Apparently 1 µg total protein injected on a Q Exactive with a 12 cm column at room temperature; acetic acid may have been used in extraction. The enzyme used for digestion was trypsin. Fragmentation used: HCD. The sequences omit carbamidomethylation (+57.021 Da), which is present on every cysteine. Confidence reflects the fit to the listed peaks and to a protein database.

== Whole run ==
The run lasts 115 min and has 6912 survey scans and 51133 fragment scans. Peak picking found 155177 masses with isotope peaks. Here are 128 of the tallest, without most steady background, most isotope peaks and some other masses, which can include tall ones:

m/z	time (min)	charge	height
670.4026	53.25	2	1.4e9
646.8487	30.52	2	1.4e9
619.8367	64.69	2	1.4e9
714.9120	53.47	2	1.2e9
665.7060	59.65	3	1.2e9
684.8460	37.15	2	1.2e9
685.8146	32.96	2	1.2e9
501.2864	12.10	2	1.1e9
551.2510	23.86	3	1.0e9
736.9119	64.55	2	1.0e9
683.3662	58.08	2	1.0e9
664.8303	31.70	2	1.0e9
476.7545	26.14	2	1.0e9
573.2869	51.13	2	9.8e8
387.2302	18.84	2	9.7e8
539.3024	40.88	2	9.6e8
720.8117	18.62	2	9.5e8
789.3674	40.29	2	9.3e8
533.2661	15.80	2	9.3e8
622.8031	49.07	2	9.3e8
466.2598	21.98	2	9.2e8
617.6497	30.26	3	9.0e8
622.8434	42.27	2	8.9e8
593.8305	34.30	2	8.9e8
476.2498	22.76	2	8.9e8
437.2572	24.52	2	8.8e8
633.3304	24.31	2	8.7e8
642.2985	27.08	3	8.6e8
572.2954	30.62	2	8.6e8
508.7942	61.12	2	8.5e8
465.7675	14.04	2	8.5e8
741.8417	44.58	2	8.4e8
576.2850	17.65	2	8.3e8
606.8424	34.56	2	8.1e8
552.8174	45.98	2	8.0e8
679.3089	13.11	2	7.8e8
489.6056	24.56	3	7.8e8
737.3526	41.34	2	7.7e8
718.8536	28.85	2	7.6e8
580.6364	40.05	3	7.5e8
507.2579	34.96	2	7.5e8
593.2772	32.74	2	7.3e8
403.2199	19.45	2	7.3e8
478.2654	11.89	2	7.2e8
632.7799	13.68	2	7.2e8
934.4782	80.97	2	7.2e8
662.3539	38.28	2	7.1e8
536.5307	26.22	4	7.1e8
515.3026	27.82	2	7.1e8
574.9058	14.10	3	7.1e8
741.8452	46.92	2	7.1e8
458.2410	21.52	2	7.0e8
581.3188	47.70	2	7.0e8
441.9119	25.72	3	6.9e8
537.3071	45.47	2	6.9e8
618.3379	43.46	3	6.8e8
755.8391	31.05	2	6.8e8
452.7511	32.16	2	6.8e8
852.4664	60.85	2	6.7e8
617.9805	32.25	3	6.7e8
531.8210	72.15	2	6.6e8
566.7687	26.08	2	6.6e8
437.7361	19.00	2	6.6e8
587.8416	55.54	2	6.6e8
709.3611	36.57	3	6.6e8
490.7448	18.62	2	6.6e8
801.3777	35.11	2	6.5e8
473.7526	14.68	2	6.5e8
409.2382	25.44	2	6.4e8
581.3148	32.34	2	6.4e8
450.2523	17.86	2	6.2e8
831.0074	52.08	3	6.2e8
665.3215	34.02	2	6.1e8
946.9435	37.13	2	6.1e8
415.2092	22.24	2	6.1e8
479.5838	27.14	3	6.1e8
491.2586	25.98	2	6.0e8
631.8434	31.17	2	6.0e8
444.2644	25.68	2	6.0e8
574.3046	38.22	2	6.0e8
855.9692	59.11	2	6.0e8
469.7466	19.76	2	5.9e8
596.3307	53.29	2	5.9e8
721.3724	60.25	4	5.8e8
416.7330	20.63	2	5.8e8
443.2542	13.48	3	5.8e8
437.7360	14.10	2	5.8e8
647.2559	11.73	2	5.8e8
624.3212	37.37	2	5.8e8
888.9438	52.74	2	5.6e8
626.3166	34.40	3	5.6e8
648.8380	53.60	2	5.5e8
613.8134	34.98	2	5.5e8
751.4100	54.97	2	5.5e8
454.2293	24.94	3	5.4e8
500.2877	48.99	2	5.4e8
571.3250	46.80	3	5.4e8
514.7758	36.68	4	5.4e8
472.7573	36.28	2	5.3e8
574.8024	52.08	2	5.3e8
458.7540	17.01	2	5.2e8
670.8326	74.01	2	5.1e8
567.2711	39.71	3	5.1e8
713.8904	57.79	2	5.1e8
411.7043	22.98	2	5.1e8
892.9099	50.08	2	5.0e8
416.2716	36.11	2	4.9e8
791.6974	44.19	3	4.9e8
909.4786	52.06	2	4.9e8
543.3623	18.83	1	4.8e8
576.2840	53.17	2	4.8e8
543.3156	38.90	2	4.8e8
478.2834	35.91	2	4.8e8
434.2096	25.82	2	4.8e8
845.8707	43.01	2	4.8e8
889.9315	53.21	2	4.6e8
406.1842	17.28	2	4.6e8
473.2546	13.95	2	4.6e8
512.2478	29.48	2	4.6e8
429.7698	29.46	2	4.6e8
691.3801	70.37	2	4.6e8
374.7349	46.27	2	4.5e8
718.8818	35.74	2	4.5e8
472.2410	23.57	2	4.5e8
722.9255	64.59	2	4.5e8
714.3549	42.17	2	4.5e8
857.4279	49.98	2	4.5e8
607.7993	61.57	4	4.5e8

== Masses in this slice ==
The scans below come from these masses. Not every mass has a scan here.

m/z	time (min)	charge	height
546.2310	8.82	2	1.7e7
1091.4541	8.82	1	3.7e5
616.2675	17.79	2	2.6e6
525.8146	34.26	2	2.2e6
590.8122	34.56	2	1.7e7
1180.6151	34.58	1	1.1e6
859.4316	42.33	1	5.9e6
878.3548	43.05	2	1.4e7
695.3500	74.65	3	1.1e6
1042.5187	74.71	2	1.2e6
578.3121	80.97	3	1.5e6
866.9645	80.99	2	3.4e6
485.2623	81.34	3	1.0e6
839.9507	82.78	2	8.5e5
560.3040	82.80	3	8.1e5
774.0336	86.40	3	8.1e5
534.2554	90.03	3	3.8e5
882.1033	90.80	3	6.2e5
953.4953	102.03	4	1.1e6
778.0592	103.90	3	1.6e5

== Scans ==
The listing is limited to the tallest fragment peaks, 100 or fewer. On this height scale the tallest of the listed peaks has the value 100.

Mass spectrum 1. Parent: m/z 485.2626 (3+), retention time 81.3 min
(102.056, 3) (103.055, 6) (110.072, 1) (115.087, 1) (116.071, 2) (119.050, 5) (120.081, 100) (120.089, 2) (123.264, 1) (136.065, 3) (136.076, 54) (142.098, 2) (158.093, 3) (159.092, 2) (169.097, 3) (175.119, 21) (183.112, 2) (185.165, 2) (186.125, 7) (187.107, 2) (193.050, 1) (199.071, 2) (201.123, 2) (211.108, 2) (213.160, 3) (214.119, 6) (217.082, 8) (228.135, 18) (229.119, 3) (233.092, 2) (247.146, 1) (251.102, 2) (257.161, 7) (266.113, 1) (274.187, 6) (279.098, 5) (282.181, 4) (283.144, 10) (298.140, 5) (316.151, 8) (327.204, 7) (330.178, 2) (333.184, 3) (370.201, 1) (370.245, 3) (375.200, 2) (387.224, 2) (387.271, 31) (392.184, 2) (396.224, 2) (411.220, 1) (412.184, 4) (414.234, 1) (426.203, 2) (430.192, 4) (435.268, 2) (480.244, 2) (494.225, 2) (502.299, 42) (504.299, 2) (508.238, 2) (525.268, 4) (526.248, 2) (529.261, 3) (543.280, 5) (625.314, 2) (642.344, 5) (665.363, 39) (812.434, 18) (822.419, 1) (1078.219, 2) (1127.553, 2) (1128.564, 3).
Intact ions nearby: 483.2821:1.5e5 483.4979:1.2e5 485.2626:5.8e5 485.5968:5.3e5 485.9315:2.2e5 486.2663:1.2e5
Peptide: INVSEVFYDLVR (almost certain)
Fragment annotation:
175.12,y1
274.19,y2
387.27,y3
502.30,y4
665.36,y5
333.18,y5++
812.43,y6
228.14,b2
327.20,b3
414.23,b4
543.28,b5
642.34,b6
158.09,y1-NH3
257.16,y2-NH3
370.25,y3-NH3
211.11,b2-NH3
396.22,b4-H2O
525.27,b5-H2O
526.25,b5-NH3
625.31,b6-NH3
169.10,VS-H2O internal
185.17,LV-CO internal
186.13,NV-CO internal
187.11,VS internal
199.07,SE-H2O internal
201.12,EV-CO internal
213.16,LV internal
214.12,NV internal
217.08,SE internal
229.12,EV internal
247.15,VF internal
251.10,YD-CO internal
279.10,YD internal
298.14,VSE-H2O internal
316.15,VSE internal
392.18,YDL internal
430.19,NVSE internal
102.06,imm. E
120.08,imm. F
136.08,imm. Y

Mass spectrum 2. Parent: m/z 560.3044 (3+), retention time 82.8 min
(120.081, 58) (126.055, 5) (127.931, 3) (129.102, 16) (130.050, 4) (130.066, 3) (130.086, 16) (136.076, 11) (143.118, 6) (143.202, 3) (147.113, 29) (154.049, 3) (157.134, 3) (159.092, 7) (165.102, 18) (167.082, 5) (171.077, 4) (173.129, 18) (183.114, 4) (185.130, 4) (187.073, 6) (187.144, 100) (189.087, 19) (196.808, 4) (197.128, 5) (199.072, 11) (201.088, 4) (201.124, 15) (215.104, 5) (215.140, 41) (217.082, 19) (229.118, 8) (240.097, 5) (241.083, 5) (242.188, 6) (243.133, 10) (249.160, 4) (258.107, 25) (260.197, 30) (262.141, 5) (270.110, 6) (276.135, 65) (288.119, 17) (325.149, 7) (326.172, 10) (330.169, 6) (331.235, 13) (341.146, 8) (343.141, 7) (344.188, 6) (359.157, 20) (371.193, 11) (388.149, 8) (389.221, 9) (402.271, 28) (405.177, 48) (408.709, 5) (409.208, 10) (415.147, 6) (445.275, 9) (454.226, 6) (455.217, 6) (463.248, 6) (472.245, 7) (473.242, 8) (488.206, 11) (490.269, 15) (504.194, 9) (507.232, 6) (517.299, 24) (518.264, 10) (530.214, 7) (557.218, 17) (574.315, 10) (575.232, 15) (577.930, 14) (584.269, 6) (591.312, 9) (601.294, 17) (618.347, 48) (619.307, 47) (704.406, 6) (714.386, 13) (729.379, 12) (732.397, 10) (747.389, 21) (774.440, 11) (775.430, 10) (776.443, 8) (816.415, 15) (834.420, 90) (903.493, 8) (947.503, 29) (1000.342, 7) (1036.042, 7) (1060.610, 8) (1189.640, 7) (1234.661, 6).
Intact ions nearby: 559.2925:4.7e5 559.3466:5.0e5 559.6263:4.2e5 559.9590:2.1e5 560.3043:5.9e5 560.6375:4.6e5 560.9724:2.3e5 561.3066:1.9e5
Peptide: TIFQEIISETDAAIK (almost certain)
Fragment annotation:
147.11,y1
260.20,y2
331.24,y3
402.27,y4
517.30,y5
618.35,y6
747.39,y7
834.42,y8
947.50,y9
1189.64,y11
215.14,b2
490.27,b4
619.31,b5
732.40,b6
129.10,y1-H2O
130.09,y1-NH3
242.19,y2-H2O
729.38,y7-H2O
816.42,y8-H2O
408.71,y8-H2O++
409.21,y8-NH3++
197.13,b2-H2O
473.24,b4-NH3
601.29,b5-H2O
714.39,b6-H2O
187.14,a2
591.31,a5
157.13,AI-CO internal
173.13,IS-CO internal
183.11,IS-H2O internal
185.13,AI internal
187.07,DA internal
189.09,SE-CO internal
199.07,SE-H2O internal
201.12,IS internal
217.08,SE internal
240.10,QE-H2O internal
243.13,EI internal
258.11,QE internal
270.11,TDA-H2O internal
276.14,FQ internal
288.12,TDA internal
330.17,ISE internal
359.16,TDAA internal
371.19,QEI internal
389.22,IFQ internal
405.18,FQE internal
518.26,IFQE internal
120.08,imm. F

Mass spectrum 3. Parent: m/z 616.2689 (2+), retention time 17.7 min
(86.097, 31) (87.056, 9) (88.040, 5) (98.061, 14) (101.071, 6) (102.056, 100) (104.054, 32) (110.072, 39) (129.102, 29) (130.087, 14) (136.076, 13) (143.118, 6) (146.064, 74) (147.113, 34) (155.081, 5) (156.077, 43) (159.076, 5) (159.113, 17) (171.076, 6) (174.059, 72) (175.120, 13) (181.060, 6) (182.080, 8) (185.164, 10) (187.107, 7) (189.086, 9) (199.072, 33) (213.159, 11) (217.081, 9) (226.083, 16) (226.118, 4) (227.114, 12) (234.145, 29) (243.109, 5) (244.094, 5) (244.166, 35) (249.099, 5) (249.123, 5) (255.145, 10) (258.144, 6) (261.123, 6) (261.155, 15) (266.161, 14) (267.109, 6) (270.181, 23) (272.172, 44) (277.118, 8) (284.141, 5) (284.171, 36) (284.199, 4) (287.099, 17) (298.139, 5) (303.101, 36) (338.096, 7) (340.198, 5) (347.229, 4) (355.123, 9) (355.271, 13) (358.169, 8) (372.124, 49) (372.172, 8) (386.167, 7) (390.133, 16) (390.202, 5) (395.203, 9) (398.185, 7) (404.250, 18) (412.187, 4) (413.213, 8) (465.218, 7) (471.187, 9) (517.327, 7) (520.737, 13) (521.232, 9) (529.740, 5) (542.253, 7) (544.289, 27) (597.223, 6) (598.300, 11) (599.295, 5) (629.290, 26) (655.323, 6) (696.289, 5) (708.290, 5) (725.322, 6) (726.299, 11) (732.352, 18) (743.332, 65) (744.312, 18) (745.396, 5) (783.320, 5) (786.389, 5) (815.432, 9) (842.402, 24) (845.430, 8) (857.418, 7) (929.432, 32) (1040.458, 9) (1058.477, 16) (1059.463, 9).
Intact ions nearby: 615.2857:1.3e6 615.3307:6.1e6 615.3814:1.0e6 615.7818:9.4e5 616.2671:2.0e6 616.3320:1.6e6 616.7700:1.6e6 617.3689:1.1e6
Peptide: [+42.0106]-MESVNSEEHK (almost certain)
Fragment annotation:
147.11,y1
284.17,y2
413.21,y3
542.25,y4
629.29,y5
743.33,y6
372.17,y6++
842.40,y7
929.43,y8
465.22,y8++
1058.48,y9
529.74,y9++
174.06,b1
303.10,b2
390.13,b3
129.10,y1-H2O
130.09,y1-NH3
266.16,y2-H2O
395.20,y3-H2O
725.32,y6-H2O
726.30,y6-NH3
1040.46,y9-H2O
520.74,y9-H2O++
521.23,y9-NH3++
372.12,b3-H2O
471.19,b4-H2O
146.06,a1
159.11,SV-CO internal
187.11,SV internal
189.09,ES-CO internal
199.07,ES-H2O internal
217.08,ES internal
249.10,EH-H2O internal
267.11,EH internal
87.06,imm. N
102.06,imm. E
104.05,imm. M
110.07,imm. H

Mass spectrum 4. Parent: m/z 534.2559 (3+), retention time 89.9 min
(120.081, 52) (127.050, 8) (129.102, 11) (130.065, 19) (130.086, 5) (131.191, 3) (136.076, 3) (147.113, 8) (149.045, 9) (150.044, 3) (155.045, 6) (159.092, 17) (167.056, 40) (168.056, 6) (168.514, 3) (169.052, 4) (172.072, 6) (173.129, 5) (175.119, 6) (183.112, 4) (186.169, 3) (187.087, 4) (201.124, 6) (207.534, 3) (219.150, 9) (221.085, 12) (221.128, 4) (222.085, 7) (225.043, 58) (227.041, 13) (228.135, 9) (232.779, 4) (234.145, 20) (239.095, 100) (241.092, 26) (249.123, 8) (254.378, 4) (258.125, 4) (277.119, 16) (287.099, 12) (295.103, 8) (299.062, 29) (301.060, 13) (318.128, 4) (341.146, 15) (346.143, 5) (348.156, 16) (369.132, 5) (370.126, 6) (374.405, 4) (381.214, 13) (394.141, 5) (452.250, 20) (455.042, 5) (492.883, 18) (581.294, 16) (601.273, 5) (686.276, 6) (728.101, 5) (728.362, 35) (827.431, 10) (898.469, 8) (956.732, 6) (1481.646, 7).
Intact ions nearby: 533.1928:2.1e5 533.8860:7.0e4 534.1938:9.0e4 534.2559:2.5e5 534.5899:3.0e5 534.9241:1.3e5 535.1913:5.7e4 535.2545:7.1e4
Peptide: GNDVMWAVFEAFSK (almost certain)
Fragment annotation:
147.11,y1
234.15,y2
381.21,y3
452.25,y4
581.29,y5
728.36,y6
827.43,y7
898.47,y8
172.07,b2
287.10,b3
129.10,y1-H2O
130.09,y1-NH3
155.05,b2-NH3
346.14,DVM internal
348.16,FEA internal
120.08,imm. F
159.09,imm. W

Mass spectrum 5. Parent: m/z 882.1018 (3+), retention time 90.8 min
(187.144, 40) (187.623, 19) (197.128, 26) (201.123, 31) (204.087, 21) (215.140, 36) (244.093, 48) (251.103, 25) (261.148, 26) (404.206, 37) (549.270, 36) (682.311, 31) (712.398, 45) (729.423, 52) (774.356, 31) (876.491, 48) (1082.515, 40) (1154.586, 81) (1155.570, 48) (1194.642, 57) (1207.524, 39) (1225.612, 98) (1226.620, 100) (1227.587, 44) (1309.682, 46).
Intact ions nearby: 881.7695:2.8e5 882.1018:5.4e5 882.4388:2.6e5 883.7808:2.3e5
Peptide: GLTNYN[+0.9840]EVADELVADYFQNNLIK (more likely than not) or GLTN[+0.9840]YNEVADELVADYFQNNLIK (less likely) or GLTNYNEVADELVADYFQNNLIK via the M+1 peak (less likely)
The extra dalton could be deamidation or an isotope peak.
Fragment annotation, assuming the first:
187.14,y3++
729.42,y6
876.49,y7
1154.59,y9
1225.61,y10
549.27,b5
1207.52,b11
712.40,y6-NH3
1226.62,y10 13C

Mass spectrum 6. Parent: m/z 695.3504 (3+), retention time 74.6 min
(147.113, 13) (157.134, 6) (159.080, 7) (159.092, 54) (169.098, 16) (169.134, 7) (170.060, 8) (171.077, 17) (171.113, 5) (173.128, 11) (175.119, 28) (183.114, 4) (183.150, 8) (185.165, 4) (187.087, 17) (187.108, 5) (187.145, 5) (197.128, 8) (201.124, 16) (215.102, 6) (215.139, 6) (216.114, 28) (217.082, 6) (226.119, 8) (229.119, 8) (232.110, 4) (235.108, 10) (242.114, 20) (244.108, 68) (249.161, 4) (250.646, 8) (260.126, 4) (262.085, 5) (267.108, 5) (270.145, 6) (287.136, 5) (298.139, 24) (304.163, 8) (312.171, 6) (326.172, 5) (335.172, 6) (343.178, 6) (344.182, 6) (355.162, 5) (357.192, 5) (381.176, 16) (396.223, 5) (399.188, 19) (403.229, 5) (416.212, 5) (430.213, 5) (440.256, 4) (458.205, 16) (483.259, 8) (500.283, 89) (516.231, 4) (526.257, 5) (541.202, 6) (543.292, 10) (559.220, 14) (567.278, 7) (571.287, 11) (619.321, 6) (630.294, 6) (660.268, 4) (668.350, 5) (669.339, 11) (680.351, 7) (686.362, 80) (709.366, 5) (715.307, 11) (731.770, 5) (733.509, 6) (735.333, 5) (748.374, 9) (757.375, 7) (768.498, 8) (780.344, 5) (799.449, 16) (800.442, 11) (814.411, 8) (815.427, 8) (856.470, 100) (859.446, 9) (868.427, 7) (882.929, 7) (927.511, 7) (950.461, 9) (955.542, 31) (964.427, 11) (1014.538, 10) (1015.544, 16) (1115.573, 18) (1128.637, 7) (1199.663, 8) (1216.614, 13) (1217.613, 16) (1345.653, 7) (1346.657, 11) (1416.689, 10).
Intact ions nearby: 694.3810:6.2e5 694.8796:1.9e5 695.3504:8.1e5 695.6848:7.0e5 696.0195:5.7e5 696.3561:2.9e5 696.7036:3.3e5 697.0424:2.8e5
Peptide: GWVDIPAETCVGIWPVER (almost certain)
Fragment annotation:
175.12,y1
304.16,y2
403.23,y3
500.28,y4
250.65,y4++
686.36,y5
799.45,y6
856.47,y7
955.54,y8
1115.57,y9
1216.61,y10
1345.65,y11
1416.69,y12
757.38,y13++
244.11,b2
343.18,b3
458.21,b4
571.29,b5
668.35,b6
868.43,b8
287.14,y2-NH3
483.26,y4-NH3
669.34,y5-NH3
335.17,y5-NH3++
748.37,y13-H2O++
216.11,a2
430.21,a4
543.29,a5
169.10,PA internal
169.13,PV-CO internal
171.11,GI internal
187.11,VD-CO internal
197.13,PV internal
201.12,DI-CO internal
215.10,VD internal
229.12,DI internal
262.09,TC internal
298.14,PAE internal
326.17,DIP internal
357.19,GIW internal
399.19,PAET internal
559.22,PAETC internal
159.09,imm. W
1217.61,y10 13C
1346.66,y11 13C

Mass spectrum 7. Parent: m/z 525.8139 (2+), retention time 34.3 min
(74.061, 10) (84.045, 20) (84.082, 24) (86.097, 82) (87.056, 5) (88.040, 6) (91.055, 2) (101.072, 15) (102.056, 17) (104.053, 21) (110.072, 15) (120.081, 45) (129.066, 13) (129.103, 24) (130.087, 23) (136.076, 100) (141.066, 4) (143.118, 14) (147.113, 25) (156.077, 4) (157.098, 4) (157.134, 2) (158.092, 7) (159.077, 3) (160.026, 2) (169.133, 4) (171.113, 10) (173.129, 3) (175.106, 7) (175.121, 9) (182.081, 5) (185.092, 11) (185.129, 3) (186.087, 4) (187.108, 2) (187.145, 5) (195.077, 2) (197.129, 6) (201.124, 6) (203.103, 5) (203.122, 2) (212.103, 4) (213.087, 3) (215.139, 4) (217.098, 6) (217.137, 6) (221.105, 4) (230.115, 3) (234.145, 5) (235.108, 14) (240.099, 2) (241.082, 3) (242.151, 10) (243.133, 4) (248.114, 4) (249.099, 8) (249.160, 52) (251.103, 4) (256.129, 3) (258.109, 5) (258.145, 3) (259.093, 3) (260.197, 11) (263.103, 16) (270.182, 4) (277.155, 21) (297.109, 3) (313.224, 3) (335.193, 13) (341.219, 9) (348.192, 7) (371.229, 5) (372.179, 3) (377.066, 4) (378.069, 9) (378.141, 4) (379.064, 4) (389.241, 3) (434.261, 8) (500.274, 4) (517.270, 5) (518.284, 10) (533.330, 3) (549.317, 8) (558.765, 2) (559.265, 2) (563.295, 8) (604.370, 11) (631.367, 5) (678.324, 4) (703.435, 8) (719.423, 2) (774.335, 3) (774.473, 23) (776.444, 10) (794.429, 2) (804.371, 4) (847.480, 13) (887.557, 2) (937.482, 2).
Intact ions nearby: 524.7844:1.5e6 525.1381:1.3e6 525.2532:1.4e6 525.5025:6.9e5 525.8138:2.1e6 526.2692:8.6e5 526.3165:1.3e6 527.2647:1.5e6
Peptide: YLAVAVVTSK (almost certain)
Fragment annotation:
147.11,y1
234.15,y2
335.19,y3
434.26,y4
533.33,y5
604.37,y6
703.44,y7
774.47,y8
887.56,y9
277.16,b2
348.19,b3
129.10,y1-H2O
130.09,y1-NH3
249.16,a2
242.15,AVA internal
270.18,VAV internal
341.22,AVAV internal
371.23,AVVT internal
74.06,imm. T
84.08,imm. K-NH3
86.10,imm. L/I
136.08,imm. Y
Probable second peptide in the scan: QEYLEELK, 2+, precursor 526.27. Ions: b2 258.11, y2 260.20, y3 389.24, y4 518.28, y5 631.37, y6 794.43

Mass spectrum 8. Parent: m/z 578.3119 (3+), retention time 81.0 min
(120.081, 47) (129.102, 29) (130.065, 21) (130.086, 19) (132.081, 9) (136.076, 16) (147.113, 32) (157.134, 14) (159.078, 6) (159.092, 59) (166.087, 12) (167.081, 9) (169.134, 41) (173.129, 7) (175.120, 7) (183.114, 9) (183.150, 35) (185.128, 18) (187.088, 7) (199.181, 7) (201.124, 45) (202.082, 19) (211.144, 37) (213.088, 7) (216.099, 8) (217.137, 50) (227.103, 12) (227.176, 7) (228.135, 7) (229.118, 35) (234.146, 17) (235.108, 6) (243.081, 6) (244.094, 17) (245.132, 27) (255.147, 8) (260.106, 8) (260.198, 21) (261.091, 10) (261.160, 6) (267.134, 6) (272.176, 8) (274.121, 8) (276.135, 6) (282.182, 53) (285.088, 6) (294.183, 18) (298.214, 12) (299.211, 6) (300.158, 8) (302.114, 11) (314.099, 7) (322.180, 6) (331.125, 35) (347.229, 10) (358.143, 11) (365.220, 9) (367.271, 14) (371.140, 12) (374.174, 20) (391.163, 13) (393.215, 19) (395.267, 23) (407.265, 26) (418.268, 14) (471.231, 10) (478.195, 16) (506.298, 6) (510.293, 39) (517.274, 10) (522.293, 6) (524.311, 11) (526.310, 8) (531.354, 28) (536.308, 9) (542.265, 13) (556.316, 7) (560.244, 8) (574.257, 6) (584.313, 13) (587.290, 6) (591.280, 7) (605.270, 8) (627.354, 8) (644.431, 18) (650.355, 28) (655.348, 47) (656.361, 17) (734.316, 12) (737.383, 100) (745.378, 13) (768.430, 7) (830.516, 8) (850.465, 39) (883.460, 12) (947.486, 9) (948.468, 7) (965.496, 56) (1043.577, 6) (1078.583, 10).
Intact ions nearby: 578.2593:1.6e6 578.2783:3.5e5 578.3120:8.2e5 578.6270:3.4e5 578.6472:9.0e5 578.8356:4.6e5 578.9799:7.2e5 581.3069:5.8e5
Peptide: LMEPLALDLSNEFLK (almost certain)
Fragment annotation:
147.11,y1
260.20,y2
407.27,y3
536.31,y4
650.36,y5
737.38,y6
850.47,y7
965.50,y8
1078.58,y9
245.13,b2
374.17,b3
471.23,b4
584.31,b5
655.35,b6
768.43,b7
883.46,b8
129.10,y1-H2O
130.09,y1-NH3
947.49,y8-H2O
948.47,y8-NH3
217.14,a2
556.32,a5
627.35,a6
282.18,PLA internal
298.21,LAL internal
300.16,ALD internal
331.13,SNE internal
358.14,MEP internal
391.16,NEF internal
395.27,PLAL internal
478.20,SNEF internal
510.29,PLALD internal
120.08,imm. F

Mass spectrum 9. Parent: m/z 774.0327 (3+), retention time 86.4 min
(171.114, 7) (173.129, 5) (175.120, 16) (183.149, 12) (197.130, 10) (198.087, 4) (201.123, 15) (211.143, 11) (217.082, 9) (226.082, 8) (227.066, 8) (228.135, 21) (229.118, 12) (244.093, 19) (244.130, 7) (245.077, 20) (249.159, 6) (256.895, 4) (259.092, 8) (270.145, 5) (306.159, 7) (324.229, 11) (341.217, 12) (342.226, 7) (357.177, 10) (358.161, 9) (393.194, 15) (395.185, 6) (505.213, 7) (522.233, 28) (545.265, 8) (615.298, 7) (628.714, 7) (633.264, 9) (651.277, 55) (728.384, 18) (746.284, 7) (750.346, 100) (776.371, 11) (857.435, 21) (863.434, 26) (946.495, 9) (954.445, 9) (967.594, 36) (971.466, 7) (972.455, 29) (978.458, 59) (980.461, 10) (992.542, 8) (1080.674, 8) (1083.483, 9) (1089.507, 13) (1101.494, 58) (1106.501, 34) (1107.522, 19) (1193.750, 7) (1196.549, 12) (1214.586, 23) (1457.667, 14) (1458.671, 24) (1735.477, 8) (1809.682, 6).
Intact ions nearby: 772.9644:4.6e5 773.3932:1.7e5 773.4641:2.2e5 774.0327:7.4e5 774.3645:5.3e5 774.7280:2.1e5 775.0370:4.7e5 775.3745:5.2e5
Peptide: KVEEELEDEIQDIVEESMR (almost certain)
Fragment annotation:
175.12,y1
306.16,y2
393.19,y3
522.23,y4
651.28,y5
750.35,y6
863.43,y7
978.46,y8
1106.50,y9
615.30,b5
728.38,b6
857.44,b7
972.46,b8
1101.49,b9
1214.59,b10
1457.67,b12
505.21,y4-NH3
633.26,y5-H2O
211.14,b2-NH3
954.45,b8-H2O
1083.48,b9-H2O
201.12,VE-CO internal
217.08,ES internal
227.07,ED-H2O internal
229.12,VE internal
244.09,QD internal
245.08,ED internal
259.09,EE internal
357.18,IQD internal
358.16,VEE internal
1458.67,b12 13C

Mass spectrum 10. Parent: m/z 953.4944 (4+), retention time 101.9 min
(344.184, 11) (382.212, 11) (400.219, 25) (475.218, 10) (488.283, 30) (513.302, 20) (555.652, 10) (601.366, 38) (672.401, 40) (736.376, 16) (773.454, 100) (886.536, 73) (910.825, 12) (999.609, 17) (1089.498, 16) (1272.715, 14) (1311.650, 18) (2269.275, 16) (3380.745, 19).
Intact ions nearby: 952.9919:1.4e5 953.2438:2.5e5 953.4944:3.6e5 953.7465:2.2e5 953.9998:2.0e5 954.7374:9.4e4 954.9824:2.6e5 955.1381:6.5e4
Peptide: unassigned
Several fragments fit a peptide of similar m/z: AISQIQEYVDYYGGSGVQHIALNTSDIITAIEALR, 4+, precursor 953.00. Ions: b4 400.22, y4 488.28, b5 513.30, y5 601.37, y6 672.40, y7 773.45, y8 886.54

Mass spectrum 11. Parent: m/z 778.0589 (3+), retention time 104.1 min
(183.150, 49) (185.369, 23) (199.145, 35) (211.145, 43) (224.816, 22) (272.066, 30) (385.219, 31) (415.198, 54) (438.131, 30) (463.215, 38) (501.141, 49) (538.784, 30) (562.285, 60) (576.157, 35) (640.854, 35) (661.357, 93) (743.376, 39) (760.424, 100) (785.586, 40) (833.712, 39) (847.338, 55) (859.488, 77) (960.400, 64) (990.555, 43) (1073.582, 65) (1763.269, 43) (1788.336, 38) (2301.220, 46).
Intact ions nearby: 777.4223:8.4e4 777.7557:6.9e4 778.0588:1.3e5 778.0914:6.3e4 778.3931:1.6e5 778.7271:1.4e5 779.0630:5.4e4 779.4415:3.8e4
Peptide: ECGGDLTNLWLDVVVVVDNSK (highly likely)
Fragment annotation:
463.22,y4
562.29,y5
661.36,y6
760.42,y7
859.49,y8
1073.58,y10
847.34,b8
960.40,b9
272.07,b2-H2O
501.14,b5-H2O
199.15,VV internal
415.20,WLD internal

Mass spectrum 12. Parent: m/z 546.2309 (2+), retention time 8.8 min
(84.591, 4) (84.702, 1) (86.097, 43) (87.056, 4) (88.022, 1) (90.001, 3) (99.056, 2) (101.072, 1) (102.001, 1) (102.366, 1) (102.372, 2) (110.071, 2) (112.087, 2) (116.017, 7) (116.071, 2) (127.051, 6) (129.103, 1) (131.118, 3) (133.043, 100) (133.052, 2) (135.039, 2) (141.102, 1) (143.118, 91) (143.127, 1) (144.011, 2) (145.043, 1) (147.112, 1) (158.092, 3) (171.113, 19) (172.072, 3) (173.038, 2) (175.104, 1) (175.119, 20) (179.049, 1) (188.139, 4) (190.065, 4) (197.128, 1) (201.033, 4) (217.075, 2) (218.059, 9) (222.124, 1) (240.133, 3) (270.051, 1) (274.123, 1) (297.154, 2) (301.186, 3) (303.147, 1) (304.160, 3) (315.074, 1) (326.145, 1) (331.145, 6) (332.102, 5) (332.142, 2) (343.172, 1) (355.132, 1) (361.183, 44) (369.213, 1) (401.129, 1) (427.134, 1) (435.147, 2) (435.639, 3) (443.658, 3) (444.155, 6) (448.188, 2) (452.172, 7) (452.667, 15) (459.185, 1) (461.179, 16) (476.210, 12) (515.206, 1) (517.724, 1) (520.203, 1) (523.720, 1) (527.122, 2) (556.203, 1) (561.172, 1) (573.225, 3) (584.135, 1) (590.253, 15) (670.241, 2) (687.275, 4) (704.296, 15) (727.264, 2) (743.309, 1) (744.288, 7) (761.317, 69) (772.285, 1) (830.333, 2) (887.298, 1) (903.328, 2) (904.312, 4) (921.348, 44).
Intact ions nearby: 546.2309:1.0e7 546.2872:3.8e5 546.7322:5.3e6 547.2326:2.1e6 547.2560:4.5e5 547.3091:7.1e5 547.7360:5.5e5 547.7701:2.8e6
Peptide: GLCGNNDGER (almost certain)
Fragment annotation:
175.12,y1
304.16,y2
361.18,y3
476.21,y4
590.25,y5
704.30,y6
761.32,y7
921.35,y8
461.18,y8++
517.72,y9++
171.11,b2
331.15,b3
158.09,y1-NH3
343.17,y3-H2O
459.19,y4-NH3
573.23,y5-NH3
687.28,y6-NH3
743.31,y7-H2O
744.29,y7-NH3
452.17,y8-H2O++
452.67,y8-NH3++
143.12,a2
303.15,a3
172.07,GN internal
190.07,CG-CO internal
218.06,CG internal
274.12,LC internal
332.10,CGN internal
86.10,imm. L/I
87.06,imm. N
112.09,imm. R-NH3
133.04,imm. C(cam)

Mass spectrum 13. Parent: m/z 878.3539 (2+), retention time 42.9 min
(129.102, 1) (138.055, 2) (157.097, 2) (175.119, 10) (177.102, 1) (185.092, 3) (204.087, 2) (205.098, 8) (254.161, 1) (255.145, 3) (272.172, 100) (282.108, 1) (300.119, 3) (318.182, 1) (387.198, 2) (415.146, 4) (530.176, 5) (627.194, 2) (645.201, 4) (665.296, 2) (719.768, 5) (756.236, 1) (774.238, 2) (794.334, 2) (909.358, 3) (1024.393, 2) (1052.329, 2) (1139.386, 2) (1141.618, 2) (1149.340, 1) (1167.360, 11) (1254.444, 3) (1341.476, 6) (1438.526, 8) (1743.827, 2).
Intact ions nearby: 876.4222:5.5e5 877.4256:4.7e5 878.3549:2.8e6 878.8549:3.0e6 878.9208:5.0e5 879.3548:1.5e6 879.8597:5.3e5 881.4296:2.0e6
Peptide: FGLPSDDDDEYDDPR (almost certain)
Fragment annotation:
175.12,y1
272.17,y2
387.20,y3
665.30,y5
794.33,y6
909.36,y7
1024.39,y8
1254.44,y10
1341.48,y11
1438.53,y12
719.77,y12++
205.10,b2
318.18,b3
254.16,y2-H2O
255.15,y2-NH3
177.10,a2
157.10,PS-CO internal
185.09,PS internal
282.11,PSD-H2O internal
300.12,PSD internal
415.15,PSDD internal
530.18,PSDDD internal
645.20,PSDDDD internal

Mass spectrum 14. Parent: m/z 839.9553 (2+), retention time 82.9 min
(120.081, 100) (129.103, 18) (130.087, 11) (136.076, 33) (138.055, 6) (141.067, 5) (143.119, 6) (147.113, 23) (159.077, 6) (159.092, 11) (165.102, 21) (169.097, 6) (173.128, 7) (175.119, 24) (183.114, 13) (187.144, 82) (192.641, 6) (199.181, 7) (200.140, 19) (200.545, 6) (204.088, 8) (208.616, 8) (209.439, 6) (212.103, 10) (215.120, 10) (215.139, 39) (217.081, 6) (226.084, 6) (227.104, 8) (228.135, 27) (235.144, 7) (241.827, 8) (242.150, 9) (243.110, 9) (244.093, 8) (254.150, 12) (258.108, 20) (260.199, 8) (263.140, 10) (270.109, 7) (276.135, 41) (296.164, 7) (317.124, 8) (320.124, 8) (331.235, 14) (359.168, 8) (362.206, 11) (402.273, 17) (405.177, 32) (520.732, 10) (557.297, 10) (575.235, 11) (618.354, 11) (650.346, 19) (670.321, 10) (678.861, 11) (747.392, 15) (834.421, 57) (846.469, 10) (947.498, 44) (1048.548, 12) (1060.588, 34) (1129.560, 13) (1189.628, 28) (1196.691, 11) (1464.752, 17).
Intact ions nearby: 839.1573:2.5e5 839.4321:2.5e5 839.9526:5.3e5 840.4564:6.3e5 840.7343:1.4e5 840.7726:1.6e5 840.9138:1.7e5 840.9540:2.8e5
Same neutral mass as scan 2, in a different charge state and at about the same time. The peaks in common include scan 2's y2, y3, y4, y6, y7, y8, y9 and y11.
Peptide: TIFQEIISETDAAIK (highly likely)
Fragment annotation:
147.11,y1
260.20,y2
331.24,y3
402.27,y4
618.35,y6
747.39,y7
834.42,y8
947.50,y9
1060.59,y10
1189.63,y11
1464.75,y13
215.14,b2
362.21,b3
129.10,y1-H2O
130.09,y1-NH3
650.35,y12-H2O++
187.14,a2
217.08,SE internal
258.11,QE internal
276.14,FQ internal
405.18,FQE internal
120.08,imm. F

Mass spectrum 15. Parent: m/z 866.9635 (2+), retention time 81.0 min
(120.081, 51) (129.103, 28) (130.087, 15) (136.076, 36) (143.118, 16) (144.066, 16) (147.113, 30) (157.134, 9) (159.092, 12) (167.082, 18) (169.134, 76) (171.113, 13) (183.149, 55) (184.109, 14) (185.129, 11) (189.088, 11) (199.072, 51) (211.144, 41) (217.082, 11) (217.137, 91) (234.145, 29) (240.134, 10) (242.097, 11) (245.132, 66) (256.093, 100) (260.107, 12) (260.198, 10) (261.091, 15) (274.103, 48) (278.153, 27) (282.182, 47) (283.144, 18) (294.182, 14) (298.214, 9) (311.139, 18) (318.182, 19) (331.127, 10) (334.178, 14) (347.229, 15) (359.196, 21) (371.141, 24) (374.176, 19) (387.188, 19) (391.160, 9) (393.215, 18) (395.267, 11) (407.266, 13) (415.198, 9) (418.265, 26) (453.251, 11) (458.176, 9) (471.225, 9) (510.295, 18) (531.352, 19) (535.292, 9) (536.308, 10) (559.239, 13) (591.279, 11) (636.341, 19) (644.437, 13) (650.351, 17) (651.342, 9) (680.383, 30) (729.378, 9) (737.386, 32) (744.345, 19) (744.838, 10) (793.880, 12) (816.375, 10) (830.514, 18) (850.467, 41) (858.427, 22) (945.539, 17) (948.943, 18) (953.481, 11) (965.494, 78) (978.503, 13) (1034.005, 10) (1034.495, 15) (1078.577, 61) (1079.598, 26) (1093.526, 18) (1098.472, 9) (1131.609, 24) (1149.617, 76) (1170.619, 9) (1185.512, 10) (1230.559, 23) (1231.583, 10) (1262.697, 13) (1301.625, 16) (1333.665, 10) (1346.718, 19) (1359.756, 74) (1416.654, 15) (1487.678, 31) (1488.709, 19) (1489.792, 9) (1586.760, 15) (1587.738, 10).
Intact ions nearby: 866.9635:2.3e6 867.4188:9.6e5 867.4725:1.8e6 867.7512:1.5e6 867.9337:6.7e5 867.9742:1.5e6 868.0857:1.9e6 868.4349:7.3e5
Same neutral mass as scan 8, at another charge and at about the same time. The peaks in common include that scan's y2, y3, y4, y5, y6, y7, y8 and y9.
Peptide: LMEPLALDLSNEFLK (almost certain)
Fragment annotation:
147.11,y1
260.20,y2
407.27,y3
536.31,y4
650.35,y5
737.39,y6
850.47,y7
965.49,y8
1078.58,y9
1149.62,y10
1262.70,y11
1359.76,y12
680.38,y12++
245.13,b2
374.18,b3
471.23,b4
129.10,y1-H2O
130.09,y1-NH3
1131.61,y10-H2O
217.14,a2
282.18,PLA internal
298.21,LAL internal
331.13,SNE internal
391.16,NEF internal
395.27,PLAL internal
510.30,PLALD internal
120.08,imm. F

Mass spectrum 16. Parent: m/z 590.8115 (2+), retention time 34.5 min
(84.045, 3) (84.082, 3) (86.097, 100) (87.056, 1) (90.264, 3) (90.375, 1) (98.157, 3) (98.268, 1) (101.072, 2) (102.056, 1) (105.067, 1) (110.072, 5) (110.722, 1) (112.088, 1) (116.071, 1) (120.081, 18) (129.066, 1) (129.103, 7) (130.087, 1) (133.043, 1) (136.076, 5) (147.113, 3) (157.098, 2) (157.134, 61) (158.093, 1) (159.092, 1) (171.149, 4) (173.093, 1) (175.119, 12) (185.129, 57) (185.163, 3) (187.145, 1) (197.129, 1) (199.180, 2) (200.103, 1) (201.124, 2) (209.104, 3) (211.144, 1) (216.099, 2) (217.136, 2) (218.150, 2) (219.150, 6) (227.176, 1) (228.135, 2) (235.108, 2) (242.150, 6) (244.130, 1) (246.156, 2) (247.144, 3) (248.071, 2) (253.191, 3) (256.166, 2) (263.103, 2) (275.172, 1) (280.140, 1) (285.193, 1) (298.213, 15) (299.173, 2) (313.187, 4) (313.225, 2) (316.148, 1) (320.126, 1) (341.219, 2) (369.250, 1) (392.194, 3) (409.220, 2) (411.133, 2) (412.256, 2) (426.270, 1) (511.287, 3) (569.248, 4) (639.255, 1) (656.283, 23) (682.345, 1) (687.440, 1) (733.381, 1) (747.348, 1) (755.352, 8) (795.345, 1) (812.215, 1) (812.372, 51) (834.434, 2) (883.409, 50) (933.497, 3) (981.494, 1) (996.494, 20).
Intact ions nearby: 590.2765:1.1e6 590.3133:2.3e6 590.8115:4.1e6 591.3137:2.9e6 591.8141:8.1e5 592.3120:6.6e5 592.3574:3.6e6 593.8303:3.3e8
Peptide: AIIAGVSCYAR (almost certain)
Fragment annotation:
175.12,y1
246.16,y2
409.22,y3
569.25,y4
656.28,y5
755.35,y6
812.37,y7
883.41,y8
996.49,y9
185.13,b2
298.21,b3
369.25,b4
426.27,b5
158.09,y1-NH3
392.19,y3-NH3
639.26,y5-NH3
795.35,y7-NH3
157.13,a2
101.07,AG-CO internal
129.07,AG internal
129.10,GV-CO internal
157.10,GV internal
199.18,II-CO internal
227.18,II internal
228.14,AGV internal
235.11,YA internal
242.15,IAG internal
244.13,GVS internal
248.07,SC internal
341.22,IAGV internal
411.13,SCY internal
86.10,imm. L/I
112.09,imm. R-NH3
133.04,imm. C(cam)
136.08,imm. Y

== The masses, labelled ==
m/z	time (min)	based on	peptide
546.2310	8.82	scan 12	GLCGNNDGER
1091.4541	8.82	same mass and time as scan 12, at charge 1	GLCGNNDGER
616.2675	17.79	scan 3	[+42.0106]-MESVNSEEHK
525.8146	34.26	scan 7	YLAVAVVTSK
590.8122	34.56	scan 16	AIIAGVSCYAR
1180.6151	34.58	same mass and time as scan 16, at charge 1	AIIAGVSCYAR
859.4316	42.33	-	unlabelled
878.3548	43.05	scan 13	FGLPSDDDDEYDDPR
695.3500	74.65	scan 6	GWVDIPAETCVGIWPVER
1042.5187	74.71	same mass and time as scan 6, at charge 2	GWVDIPAETCVGIWPVER
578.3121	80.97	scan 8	LMEPLALDLSNEFLK
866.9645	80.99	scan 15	LMEPLALDLSNEFLK
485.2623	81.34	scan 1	INVSEVFYDLVR
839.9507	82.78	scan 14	TIFQEIISETDAAIK
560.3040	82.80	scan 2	TIFQEIISETDAAIK
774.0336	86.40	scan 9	KVEEELEDEIQDIVEESMR
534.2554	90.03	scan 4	GNDVMWAVFEAFSK
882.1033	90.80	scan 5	GLTNYN[+0.9840]EVADELVADYFQNNLIK (uncertain)
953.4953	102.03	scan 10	unlabelled
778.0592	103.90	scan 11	ECGGDLTNLWLDVVVVVDNSK